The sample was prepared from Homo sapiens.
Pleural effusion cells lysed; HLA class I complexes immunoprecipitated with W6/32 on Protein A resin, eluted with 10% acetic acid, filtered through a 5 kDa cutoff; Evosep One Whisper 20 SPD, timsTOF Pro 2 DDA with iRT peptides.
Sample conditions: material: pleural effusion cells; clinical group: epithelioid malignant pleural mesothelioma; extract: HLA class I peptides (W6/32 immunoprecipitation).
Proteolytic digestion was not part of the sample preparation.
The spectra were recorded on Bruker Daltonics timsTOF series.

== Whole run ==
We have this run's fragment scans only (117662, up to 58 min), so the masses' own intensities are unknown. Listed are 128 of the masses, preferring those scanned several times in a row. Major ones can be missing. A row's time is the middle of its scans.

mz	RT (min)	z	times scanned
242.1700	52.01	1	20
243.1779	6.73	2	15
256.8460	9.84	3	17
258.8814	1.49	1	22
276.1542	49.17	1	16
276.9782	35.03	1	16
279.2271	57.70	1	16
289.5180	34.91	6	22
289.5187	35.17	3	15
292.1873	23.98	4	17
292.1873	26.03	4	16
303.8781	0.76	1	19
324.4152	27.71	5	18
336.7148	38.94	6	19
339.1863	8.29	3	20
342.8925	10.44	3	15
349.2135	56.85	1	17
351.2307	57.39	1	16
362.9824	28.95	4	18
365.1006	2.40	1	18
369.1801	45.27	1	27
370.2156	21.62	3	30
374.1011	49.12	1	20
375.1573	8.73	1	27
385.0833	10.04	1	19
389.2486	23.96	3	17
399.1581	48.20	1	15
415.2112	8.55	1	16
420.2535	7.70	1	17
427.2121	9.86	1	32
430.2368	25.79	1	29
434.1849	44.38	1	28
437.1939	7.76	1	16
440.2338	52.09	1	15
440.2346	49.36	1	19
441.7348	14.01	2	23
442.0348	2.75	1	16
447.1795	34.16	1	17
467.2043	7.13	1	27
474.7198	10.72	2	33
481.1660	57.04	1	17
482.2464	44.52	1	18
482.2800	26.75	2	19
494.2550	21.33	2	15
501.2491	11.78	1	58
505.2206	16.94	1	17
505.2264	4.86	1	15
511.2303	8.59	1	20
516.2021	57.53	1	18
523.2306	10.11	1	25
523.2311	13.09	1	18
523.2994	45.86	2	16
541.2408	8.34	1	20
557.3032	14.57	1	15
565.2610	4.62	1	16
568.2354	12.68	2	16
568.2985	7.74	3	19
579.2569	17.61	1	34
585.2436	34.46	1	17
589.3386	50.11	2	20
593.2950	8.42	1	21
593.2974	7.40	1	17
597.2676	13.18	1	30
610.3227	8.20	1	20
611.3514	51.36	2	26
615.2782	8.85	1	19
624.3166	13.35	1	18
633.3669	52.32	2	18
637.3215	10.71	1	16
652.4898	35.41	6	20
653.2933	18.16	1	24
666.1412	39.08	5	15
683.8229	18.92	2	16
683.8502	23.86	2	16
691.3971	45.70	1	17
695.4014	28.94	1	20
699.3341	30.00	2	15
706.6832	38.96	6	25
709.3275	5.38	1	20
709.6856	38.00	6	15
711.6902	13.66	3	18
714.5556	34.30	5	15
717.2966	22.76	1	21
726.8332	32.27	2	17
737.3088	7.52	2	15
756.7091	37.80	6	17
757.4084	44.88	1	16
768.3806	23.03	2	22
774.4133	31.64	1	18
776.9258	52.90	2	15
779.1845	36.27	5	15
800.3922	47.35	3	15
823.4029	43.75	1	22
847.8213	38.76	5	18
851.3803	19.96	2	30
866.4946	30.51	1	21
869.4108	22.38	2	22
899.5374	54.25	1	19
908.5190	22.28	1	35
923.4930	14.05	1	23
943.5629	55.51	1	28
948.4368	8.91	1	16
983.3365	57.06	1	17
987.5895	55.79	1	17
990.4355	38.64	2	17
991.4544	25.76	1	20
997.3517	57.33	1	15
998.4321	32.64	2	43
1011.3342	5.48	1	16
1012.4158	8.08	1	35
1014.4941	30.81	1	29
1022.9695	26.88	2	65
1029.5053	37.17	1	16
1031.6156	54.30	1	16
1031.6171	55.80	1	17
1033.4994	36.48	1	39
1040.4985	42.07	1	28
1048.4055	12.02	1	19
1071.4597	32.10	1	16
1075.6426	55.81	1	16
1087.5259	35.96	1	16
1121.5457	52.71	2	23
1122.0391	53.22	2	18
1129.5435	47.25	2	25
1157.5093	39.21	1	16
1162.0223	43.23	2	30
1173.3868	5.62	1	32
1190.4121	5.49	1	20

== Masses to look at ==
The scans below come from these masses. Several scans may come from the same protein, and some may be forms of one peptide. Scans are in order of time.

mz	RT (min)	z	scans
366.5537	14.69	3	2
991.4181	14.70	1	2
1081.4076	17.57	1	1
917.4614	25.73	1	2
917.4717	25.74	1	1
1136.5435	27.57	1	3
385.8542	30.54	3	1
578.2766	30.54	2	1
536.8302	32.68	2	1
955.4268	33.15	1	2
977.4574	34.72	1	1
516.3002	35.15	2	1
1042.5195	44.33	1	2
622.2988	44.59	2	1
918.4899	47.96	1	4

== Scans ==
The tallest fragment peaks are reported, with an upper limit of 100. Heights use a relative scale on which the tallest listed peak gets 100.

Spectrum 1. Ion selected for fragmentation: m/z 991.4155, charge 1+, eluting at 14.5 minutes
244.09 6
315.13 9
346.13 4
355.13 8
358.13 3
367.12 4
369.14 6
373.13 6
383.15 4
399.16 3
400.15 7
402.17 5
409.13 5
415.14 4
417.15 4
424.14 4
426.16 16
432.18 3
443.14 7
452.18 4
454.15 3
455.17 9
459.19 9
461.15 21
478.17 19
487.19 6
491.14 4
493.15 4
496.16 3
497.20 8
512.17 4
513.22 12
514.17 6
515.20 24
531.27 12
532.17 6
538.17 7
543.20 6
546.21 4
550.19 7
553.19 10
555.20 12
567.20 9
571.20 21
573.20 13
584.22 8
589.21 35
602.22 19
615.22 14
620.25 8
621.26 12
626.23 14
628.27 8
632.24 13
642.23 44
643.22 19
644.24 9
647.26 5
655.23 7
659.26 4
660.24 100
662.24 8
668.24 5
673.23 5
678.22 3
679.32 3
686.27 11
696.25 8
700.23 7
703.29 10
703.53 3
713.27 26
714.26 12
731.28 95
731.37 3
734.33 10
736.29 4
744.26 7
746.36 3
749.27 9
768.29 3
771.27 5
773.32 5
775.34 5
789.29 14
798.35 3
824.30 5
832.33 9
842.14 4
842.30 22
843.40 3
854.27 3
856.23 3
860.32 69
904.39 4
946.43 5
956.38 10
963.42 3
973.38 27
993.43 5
Assignments: y5 (531.27), y7 +ED (775.34), y8 +E (904.39), b4 (461.15), b5 +Q (589.21), b6 +A (660.24), b7 +A (731.28), b8 +E (860.32), b4-H2O (443.14), b5-H2O (571.20), b6-H2O (642.23), b6-NH3 (643.22), b7-H2O (713.27), b7-NH3 (714.26), b8-H2O (842.30), a6 (632.24), a7 (703.29), a8 (832.33), int(DQ) (244.09), int(DQA) (315.13), int(EDQ-H2O) (355.13), int(EDQ) (373.13)
Potential peptides:
1) SEEDQAAEL	0.99

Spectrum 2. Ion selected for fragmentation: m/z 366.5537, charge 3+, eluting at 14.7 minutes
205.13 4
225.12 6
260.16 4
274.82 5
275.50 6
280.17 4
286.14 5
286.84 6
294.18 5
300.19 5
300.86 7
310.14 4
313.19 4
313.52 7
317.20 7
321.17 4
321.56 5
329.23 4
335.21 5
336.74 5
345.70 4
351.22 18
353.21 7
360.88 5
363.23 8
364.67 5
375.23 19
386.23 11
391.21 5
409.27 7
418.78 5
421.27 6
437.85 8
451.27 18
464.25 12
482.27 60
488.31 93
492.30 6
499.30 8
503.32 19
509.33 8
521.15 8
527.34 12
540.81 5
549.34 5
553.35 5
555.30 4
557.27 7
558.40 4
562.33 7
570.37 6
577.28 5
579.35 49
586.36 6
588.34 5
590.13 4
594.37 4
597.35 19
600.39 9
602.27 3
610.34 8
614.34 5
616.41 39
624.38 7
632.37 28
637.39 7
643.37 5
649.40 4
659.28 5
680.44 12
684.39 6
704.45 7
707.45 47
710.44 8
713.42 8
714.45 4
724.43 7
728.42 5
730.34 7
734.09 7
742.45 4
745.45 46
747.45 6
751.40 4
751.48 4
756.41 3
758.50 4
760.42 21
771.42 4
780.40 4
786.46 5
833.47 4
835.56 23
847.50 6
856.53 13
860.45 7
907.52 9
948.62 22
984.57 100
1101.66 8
Assignments: y3 +KDL (375.23), y4 +I (488.31), y5 +K (616.41), y6 +E (745.45), b2 +(pyro)-QL (225.12), b3 +K (353.21), b4 +E (482.27), b5 +K (610.34), y5-NH3++ (300.19), y6-NH3 (728.42), y7-NH3 (856.53), b3-H2O (335.21), b4-H2O (464.25), precursor-NH3+++ (360.88), precursor++ (549.34)
Potential peptides:
1) (pyro)-QLKEKIKDL	0.95

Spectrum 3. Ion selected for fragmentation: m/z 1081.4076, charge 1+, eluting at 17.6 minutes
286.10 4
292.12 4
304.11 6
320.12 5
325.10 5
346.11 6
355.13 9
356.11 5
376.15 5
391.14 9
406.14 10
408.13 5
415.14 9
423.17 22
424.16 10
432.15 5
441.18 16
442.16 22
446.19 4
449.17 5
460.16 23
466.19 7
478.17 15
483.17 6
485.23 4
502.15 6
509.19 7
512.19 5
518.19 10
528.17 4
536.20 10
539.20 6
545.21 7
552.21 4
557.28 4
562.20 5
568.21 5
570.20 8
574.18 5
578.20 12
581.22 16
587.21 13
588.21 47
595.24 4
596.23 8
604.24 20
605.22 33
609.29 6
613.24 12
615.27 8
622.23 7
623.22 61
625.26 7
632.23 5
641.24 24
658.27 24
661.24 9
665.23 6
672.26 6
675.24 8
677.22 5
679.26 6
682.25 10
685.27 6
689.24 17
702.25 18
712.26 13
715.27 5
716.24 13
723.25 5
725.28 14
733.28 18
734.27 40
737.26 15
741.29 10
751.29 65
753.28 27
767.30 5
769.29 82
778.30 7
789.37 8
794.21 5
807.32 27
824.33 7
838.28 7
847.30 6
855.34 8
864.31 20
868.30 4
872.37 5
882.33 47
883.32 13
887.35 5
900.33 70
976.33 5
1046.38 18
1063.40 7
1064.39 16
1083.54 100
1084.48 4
Assignments: y3 +QMY (441.18), y4 +Y (604.24), y6 +SS (778.30), b3 +STD (304.11), b4 +S (391.14), b5 +S (478.17), b6 +Y (641.24), b7 +Q (769.29), b8 +M (900.33), y3-H2O (423.17), y4-NH3 (587.21), b5-H2O (460.16), b6-H2O (623.22), b7-H2O (751.29), a6 (613.24), a7 (741.29), precursor-H2O (1063.40), precursor-NH3 (1064.39), int(SSYQ) (466.19)
Potential peptides:
1) STDSSYQMY	0.99

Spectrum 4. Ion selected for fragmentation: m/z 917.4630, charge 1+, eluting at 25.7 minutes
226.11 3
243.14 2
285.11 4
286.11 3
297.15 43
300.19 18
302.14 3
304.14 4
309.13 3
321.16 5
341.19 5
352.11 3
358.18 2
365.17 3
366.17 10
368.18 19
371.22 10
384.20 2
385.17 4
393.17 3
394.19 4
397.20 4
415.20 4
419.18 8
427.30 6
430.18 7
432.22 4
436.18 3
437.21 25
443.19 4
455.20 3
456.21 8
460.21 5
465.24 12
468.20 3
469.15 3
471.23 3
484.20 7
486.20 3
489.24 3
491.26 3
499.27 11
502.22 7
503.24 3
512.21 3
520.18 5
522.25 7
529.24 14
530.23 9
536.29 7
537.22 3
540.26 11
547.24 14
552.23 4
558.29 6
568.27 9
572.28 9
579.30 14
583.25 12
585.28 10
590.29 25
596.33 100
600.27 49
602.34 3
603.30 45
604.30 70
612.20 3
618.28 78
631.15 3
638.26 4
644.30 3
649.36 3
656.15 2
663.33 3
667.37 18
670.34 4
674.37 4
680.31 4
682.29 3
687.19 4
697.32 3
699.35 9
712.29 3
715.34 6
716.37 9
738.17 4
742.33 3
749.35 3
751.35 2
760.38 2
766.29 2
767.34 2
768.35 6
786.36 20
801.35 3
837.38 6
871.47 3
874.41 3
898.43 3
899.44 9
Assignments: y3 +PAL (300.19), y4 +A (371.22), y5 +Q (499.27), y6 +P (596.33), y7 +A (667.37), b4 (419.18), b5 +Q (547.24), b6 +A (618.28), b7 +P (715.34), b8 +A (786.36), y6-NH3 (579.30), b5-H2O (529.24), b5-NH3 (530.23), b6-H2O (600.27), b7-H2O (697.32), b8-H2O (768.35), a6 (590.29), precursor-H2O (899.44), int(PQ) (226.11), int(APQ) (297.15), int(APQA) (368.18), int(PQAPA) (465.24)
Potential peptides:
1) YSAPQAPAL	0.99

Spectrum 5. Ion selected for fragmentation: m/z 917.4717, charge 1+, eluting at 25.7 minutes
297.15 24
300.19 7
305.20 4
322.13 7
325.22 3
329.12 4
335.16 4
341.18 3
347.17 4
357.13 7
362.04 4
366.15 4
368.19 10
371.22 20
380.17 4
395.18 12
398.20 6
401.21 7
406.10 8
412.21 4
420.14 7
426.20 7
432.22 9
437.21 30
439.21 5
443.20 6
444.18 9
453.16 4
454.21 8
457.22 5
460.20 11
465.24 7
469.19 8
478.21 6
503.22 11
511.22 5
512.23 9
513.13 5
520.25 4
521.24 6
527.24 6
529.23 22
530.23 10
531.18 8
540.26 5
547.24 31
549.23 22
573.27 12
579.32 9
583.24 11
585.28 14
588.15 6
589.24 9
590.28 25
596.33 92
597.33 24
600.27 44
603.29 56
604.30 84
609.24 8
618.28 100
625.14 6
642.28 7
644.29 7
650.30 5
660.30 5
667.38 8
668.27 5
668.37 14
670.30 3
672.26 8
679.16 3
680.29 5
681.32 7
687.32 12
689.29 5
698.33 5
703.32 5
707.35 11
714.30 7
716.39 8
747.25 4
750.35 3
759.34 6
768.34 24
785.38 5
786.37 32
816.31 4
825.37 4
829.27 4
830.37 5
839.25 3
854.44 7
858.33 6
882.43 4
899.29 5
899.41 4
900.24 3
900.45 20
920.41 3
Same precursor as scan 4 and at about the same time. Shared peaks include that scan's b5, b6, b8, y3, y4, y6 and y7.
Assignments: y3 +PAL (300.19), y4 +A (371.22), y6 +PQ (596.33), y7 +A (667.38), b3 +YSA (322.13), b5 +PQ (547.24), b6 +A (618.28), b8 +PA (786.37), y6-NH3 (579.32), b5-H2O (529.23), b5-NH3 (530.23), b6-H2O (600.27), b7-NH3 (698.33), b8-H2O (768.34), a6 (590.28), precursor-NH3 (900.45), int(APQ) (297.15), int(APQA) (368.19), int(PQAPA) (465.24), y6 iso1 (597.33)
Potential peptides:
1) YSAPQAPAL	0.99

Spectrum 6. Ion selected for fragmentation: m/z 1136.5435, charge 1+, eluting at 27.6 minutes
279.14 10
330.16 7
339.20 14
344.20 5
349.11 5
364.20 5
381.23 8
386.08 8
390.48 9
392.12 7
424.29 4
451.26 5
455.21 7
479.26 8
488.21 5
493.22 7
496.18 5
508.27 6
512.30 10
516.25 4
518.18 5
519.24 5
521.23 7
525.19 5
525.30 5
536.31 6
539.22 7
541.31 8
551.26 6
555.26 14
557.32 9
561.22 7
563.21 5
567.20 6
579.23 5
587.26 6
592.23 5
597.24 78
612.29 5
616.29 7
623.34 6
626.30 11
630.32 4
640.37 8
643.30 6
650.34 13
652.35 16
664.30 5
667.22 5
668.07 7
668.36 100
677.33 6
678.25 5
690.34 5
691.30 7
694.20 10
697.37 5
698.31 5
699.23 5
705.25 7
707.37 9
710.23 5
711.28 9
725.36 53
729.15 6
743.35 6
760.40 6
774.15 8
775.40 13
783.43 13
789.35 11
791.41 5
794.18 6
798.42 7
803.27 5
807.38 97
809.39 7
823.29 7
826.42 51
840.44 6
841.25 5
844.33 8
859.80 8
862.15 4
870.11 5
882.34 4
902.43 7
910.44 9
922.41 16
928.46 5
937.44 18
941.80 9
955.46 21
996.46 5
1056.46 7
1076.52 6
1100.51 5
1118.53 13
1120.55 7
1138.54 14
Assignments: y5 (597.24), y7 +PI (807.38), y8 +D (922.41), b3 +LTD (330.16), b6 +PIQ (668.36), b7 +G (725.36), b8 +T (826.42), b9 +E (955.46), y5-H2O (579.23), y7-H2O (789.35), b6-H2O (650.34), b7-H2O (707.37), b8-NH3 (809.39), b9-H2O (937.44), a6 (640.37), a7 (697.37), a8 (798.42), precursor-H2O (1118.53), int(PIQ) (339.20), int(PIQGTE) (626.30)
Potential peptides:
1) LTDPIQGTEY	0.99

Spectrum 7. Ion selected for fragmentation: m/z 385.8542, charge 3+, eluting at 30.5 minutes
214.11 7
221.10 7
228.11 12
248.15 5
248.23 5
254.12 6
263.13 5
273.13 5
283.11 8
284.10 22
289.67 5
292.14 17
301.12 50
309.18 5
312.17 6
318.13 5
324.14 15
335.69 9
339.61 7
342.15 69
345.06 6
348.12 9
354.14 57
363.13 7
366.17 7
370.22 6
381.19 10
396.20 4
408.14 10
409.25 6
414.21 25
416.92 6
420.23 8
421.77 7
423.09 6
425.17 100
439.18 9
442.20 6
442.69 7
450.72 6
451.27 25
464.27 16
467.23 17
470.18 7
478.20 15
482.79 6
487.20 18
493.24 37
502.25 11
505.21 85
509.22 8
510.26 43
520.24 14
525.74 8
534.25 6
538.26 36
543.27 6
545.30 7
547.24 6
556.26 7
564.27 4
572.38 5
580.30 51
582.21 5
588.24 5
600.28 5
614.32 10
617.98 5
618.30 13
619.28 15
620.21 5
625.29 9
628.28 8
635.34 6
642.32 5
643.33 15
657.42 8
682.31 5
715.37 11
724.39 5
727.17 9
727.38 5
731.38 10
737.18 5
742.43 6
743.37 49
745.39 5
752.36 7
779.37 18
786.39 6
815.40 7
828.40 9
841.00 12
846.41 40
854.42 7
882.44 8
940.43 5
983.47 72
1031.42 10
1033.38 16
Assignments: y2 +HW (342.15), y3 +Y (505.21), y4 +L (618.30), y5 +L (731.38), y6 +D (846.41), y7 +H (983.47), b4 (425.17), b5 +L (538.26), y2-H2O (324.14), y3-H2O (487.20), y4-H2O (600.28), y6-H2O (828.40), b3-H2O (292.14), b5-H2O (520.24), b8-H2O++ (467.23), a5 (510.26), int(THD) (354.14), int(HDL) (366.17), int(LYH) (414.21)
Potential peptides:
1) ATHDLLYHW	0.99

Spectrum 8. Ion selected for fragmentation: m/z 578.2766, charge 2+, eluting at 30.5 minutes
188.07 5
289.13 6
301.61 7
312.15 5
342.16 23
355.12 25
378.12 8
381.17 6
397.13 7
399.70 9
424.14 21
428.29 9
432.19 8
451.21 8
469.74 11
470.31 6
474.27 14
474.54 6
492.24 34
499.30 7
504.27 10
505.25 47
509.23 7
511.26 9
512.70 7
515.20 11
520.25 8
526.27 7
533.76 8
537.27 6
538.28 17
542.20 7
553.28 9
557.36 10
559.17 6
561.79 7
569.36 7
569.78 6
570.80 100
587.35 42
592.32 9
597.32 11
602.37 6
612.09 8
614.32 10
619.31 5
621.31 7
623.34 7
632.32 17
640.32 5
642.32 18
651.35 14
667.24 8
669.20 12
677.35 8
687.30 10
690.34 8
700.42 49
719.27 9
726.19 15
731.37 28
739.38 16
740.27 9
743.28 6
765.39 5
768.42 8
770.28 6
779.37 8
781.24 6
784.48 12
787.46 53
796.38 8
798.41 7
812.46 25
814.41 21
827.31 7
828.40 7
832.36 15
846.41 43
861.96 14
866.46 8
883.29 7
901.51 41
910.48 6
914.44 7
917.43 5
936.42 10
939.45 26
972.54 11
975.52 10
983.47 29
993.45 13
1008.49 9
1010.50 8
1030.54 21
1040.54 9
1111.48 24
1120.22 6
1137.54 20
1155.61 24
Same neutral mass as scan 7, in a different charge state and at about the same time. Recurring here: scan 7's y5, y6 and y7.
Assignments: y2 +HW (342.16), y5 +LLY (731.37), y6 +D (846.41), y7 +H (983.47), y7++ (492.24), b5 (538.28), b6 +L (651.35), b7 +Y (814.41), y6-H2O (828.40), y8-H2O++ (533.76), b5-H2O (520.25), b7-H2O (796.38), a6 (623.34), precursor-NH3++ (569.78)
Potential peptides:
1) ATHDLLYHW	0.99

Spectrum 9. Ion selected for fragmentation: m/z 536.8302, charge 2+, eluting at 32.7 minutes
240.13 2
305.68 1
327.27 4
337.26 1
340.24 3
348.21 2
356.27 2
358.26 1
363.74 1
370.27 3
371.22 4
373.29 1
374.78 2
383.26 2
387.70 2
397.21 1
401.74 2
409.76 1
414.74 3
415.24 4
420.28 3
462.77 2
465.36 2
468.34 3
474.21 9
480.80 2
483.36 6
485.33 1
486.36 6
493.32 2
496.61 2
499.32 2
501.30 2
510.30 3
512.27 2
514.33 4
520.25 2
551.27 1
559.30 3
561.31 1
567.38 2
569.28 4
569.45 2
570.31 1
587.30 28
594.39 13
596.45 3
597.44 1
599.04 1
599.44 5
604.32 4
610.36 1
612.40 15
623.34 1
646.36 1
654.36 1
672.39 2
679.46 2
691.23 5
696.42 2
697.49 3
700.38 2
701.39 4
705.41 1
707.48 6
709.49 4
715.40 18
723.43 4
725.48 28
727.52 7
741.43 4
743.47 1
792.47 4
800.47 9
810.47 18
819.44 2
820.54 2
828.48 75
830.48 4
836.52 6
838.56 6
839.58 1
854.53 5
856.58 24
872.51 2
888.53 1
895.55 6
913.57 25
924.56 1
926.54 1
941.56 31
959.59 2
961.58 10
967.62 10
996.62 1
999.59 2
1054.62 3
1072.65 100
Assignments: y3 +LIL (358.26), y4 +K (486.36), y5 +I (599.44), y6 +K (727.52), y7 +E (856.58), y8++ +E (493.32), b4 (474.21), b5 +I (587.30), b6 +K (715.40), b7 +L (828.48), b7++ (414.74), b8 +I (941.56), y4-H2O (468.34), y7-H2O (838.56), y7-NH3++ (420.28), y8-H2O (967.62), b5-H2O (569.28), b7-H2O (810.47), b8-NH3 (924.56), b8-NH3++ (462.77), a5 (559.30), a7 (800.47), a8 (913.57), precursor (1072.65), int(KIK) (370.27), int(KIKL) (483.36), int(EKIK) (499.32), y7-H2O iso1 (839.58)
Potential peptides:
1) SEEKIKLIL	0.99

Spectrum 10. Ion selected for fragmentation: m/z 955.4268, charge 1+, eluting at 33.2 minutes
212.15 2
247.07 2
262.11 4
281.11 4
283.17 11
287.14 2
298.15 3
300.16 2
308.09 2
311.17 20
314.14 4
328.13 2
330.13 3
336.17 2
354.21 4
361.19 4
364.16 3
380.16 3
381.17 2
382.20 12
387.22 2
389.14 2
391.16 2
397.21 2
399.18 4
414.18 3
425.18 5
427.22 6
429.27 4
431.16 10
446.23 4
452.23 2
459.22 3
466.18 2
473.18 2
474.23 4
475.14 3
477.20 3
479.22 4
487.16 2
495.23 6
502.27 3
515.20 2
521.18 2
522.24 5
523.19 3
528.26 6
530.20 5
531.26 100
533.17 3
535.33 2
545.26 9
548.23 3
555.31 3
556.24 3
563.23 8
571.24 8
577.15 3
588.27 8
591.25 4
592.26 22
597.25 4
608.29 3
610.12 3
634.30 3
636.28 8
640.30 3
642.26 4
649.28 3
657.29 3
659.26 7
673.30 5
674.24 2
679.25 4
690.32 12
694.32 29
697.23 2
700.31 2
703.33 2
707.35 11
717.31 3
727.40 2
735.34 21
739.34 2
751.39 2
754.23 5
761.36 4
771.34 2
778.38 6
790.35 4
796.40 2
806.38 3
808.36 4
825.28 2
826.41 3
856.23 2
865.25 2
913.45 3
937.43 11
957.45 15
Assignments: y6 (531.26), y7 +Y (694.32), y8 +N (808.36), b3 +FNY (425.18), b4 +P (522.24), b6 +GG (636.28), b7 +V (735.34), b8 +A (806.38), b7-H2O (717.31), a6 (608.29), a7 (707.35), a8 (778.38), precursor-H2O (937.43), int(PGGV) (311.17), int(PGGVA) (382.20)
Potential peptides:
1) FNYPGGVAM	0.99

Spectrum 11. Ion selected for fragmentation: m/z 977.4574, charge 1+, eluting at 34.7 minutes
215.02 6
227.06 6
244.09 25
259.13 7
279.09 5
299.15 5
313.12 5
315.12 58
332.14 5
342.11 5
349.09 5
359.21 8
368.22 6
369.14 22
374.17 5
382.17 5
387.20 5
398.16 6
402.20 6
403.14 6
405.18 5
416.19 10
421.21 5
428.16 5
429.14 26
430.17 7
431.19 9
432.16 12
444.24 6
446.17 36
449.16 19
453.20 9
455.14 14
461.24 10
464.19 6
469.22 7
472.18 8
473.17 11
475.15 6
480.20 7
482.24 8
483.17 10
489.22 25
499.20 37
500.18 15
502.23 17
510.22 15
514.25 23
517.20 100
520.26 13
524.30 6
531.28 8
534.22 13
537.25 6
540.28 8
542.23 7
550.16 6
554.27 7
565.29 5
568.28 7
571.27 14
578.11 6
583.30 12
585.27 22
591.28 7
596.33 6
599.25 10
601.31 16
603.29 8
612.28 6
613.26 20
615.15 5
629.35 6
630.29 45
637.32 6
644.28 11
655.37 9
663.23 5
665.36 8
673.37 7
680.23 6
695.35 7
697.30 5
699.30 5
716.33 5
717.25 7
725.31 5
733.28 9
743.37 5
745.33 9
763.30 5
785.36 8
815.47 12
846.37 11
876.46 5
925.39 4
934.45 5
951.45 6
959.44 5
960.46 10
Assignments: b2 +NE (244.09), b3 +A (315.12), b4 +M (446.17), b5 +A (517.20), b6 +I (630.29), b7 +D (745.33), b8 +T (846.37), b4-H2O (428.16), b4-NH3 (429.14), b5-H2O (499.20), b5-NH3 (500.18), b6-H2O (612.28), b6-NH3 (613.26), precursor-H2O (959.44), int(AMAI) (387.20), int(MAID) (431.19)
Potential peptides:
1) NEAMAIDTL	0.95

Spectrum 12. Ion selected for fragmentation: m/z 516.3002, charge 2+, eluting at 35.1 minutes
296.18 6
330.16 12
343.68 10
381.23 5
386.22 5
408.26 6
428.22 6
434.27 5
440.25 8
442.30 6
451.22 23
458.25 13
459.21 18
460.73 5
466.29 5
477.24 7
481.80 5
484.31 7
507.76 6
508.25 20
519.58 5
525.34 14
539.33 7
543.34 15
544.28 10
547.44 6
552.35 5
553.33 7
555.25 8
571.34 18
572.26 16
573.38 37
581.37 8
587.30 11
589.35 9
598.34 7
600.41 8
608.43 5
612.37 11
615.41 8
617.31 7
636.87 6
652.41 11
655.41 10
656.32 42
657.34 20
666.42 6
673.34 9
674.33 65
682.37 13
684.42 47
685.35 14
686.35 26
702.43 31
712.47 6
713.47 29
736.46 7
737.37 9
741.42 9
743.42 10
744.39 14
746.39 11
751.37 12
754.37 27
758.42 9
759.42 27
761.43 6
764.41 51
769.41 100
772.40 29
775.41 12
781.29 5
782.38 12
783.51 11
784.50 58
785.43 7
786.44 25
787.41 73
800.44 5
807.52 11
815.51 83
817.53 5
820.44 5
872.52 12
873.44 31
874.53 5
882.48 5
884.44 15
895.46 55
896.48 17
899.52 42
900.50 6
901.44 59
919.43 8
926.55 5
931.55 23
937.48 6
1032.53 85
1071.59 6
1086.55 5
Assignments: y6 (702.43), y7 +L (815.51), y7++ (408.26), b3 +TDL (330.16), b4 +E (459.21), b5 +K (587.30), b6 +S (674.33), b7 +L (787.41), b8 +L (900.50), y6-H2O (684.42), b6-H2O (656.32), b7-H2O (769.41), b8-H2O (882.48), a7 (759.42), a8 (872.52), int(KSLL) (442.30), int(LEKS) (458.25)
Potential peptides:
1) TDLEKSLLI	0.60
2) SELEKSILL	0.30
Another sequence also explains some of the peaks.
Probably co-isolated: VM(ox)APRTLLL, 2+, precursor 515.31. Ions: y5 (615.41), y6 (712.47), y7 (783.51), b7 (785.43)

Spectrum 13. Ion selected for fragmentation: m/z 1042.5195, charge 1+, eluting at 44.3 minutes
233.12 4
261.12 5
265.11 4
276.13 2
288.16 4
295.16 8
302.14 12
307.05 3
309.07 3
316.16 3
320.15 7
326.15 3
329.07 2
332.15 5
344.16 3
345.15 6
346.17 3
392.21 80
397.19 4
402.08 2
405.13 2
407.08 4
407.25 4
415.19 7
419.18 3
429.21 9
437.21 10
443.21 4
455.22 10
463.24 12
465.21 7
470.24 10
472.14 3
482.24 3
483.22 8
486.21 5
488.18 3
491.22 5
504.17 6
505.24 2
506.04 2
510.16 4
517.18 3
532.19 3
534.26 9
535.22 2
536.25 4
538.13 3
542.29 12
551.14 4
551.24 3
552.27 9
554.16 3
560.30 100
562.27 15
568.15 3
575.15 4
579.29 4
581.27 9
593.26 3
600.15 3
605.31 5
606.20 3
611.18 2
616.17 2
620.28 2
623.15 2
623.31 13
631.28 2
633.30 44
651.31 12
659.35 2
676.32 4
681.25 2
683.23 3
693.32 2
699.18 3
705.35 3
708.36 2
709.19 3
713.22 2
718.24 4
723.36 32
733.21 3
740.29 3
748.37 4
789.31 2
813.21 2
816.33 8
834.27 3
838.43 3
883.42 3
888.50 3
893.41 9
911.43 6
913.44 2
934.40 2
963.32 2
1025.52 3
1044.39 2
Assignments: y2 +YL (295.16), y3 +P (392.21), y4 +A (463.24), y5 +P (560.30), y6 +Y (723.36), b3 +FAT (320.15), b4 +Y (483.22), b6 +PA (651.31), b7 +P (748.37), b8 +Y (911.43), b4-H2O (465.21), b5-H2O (562.27), b6-H2O (633.30), b8-H2O (893.41), a4 (455.22), a6 (623.31), a8 (883.42), int(YP-CO) (233.12), int(YP) (261.12), int(TY) (265.11), int(YPA) (332.15), int(YPAP) (429.21)
Potential peptides:
1) FATYPAPYL	0.99

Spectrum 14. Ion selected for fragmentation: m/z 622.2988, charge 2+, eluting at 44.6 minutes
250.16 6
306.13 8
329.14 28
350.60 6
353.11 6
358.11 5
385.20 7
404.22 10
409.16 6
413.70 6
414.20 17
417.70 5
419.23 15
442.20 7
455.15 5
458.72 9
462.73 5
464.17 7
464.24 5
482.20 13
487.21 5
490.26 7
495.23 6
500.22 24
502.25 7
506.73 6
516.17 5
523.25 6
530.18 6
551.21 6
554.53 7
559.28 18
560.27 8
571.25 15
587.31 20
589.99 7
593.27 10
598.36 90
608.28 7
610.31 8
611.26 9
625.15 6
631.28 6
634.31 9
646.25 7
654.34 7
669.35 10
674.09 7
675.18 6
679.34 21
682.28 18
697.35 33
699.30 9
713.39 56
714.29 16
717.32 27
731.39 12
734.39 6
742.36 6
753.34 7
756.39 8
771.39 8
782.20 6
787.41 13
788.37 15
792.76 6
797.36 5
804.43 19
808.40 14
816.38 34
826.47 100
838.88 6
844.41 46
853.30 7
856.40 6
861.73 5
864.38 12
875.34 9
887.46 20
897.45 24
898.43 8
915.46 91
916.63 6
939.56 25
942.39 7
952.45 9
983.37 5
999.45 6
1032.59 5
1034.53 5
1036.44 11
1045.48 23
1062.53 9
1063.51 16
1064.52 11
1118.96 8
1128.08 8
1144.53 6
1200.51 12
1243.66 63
Assignments: y2 +FY (329.14), y5 +SFA (634.31), y7 +GP (788.37), y9 +EQ (1045.48), y10 +V (1144.53), b6 (610.31), b7 +S (697.35), b8 +F (844.41), b9 +A (915.46), b10 +F (1062.53), b7-H2O (679.34), b9-H2O (897.45), b9-NH3 (898.43), a7 (669.35), a9 (887.46), a10 (1034.53), int(VEQG) (414.20)
Potential peptides:
1) VVEQGPSFAFY	0.95

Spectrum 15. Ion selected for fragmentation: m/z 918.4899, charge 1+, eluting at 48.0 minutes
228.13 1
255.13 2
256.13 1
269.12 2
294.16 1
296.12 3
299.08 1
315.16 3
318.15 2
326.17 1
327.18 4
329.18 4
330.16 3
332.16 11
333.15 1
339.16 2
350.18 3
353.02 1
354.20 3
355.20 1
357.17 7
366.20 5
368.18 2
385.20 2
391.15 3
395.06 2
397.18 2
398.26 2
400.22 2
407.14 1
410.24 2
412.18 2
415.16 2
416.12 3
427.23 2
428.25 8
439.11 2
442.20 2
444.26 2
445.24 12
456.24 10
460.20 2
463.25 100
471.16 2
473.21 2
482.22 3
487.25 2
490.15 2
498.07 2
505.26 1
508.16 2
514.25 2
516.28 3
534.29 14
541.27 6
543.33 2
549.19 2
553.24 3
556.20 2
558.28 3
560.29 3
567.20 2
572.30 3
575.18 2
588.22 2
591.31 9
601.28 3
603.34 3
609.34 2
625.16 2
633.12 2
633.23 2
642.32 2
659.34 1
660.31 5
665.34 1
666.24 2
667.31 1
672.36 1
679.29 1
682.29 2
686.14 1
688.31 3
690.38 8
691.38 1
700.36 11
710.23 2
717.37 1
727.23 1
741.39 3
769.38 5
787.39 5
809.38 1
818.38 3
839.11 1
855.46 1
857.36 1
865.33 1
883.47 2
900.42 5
Assignments: y3 +FSL (366.20), y4 +P (463.25), y5 +A (534.29), y6 +G (591.31), y7 +V (690.38), b4 (385.20), b5 +A (456.24), b7 +PF (700.36), b8 +S (787.39), y4-H2O (445.24), y5-H2O (516.28), y7-H2O (672.36), b8-H2O (769.38), a5 (428.25), int(VGA) (228.13), int(PFS) (332.16), int(EVGA) (357.17), y7 iso1 (691.38)
Potential peptides:
1) VEVGAPFSL	0.99

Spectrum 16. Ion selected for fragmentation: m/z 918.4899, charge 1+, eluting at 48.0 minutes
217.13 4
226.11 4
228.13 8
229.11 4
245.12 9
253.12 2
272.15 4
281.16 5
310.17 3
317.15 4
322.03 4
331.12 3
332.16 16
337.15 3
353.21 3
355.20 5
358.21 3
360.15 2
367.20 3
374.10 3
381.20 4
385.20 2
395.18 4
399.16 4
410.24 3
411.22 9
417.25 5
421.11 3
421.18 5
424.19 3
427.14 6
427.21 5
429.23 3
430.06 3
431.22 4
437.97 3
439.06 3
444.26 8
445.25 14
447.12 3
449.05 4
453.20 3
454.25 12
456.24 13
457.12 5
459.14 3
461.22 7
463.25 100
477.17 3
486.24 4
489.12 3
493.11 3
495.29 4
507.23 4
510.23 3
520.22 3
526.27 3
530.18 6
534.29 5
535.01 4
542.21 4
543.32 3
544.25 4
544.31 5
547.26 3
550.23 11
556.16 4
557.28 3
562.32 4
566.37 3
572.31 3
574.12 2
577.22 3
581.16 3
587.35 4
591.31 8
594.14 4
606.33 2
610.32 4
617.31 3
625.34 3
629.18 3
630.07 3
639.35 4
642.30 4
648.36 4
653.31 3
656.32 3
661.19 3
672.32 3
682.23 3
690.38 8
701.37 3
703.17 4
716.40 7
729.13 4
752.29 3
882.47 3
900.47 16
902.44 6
The same precursor as scan 15 and at about the same time. Recurring here: scan 15's b4, b5, y4, y5, y6 and y7.
Assignments: y4 (463.25), y5 +A (534.29), y6 +G (591.31), y7 +V (690.38), b2 +VE (229.11), b4 +VG (385.20), b5 +A (456.24), y4-H2O (445.25), b4-H2O (367.20), precursor-H2O (900.47), int(VGA) (228.13), int(PFS) (332.16)
Potential peptides:
1) VEVGAPFSL	0.98

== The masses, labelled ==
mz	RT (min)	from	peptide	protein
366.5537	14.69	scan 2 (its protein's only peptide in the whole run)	(pyro)-QLKEKIKDL	CEP290 (rests on one peptide)
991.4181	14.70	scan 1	SEEDQAAEL	EIF3M
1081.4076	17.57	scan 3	STDSSYQMY	USP38
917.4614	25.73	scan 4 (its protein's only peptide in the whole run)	YSAPQAPAL	TOM1L2 (rests on one peptide)
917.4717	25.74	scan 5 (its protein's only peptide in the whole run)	YSAPQAPAL	TOM1L2 (rests on one peptide)
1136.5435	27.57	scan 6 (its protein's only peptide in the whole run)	LTDPIQGTEY	MALT1 (rests on one peptide)
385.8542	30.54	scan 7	ATHDLLYHW	ALG12
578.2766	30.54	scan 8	ATHDLLYHW	ALG12
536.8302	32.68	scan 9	SEEKIKLIL	USP38
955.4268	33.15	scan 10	FNYPGGVAM	ALG12
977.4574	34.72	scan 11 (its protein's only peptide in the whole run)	NEAMAIDTL	PELO (rests on one peptide)
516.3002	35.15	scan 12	TDLEKSLLI (uncertain)	-
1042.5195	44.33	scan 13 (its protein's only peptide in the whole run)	FATYPAPYL	AQP9 (or a close relative) (rests on one peptide)
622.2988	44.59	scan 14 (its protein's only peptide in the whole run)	VVEQGPSFAFY	NINJ1 (rests on one peptide)
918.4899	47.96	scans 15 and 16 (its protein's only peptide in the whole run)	VEVGAPFSL	PTGS2 (rests on one peptide)

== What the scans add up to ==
- Scans 3 and 9: 2 peptides of Ubiquitin carboxyl-terminal hydrolase 38 (USP38, Q8NB14). These scans cover residues 409-417 and 867-875 of its 1042 residues.
- Scans 7, 8 and 10: 2 peptides of Dol-P-Man:Man(7)GlcNAc(2)-PP-Dol alpha-1,6-mannosyltransferase (ALG12, Q9BV10). These scans cover residues 41-49 and 368-376 of its 488 residues.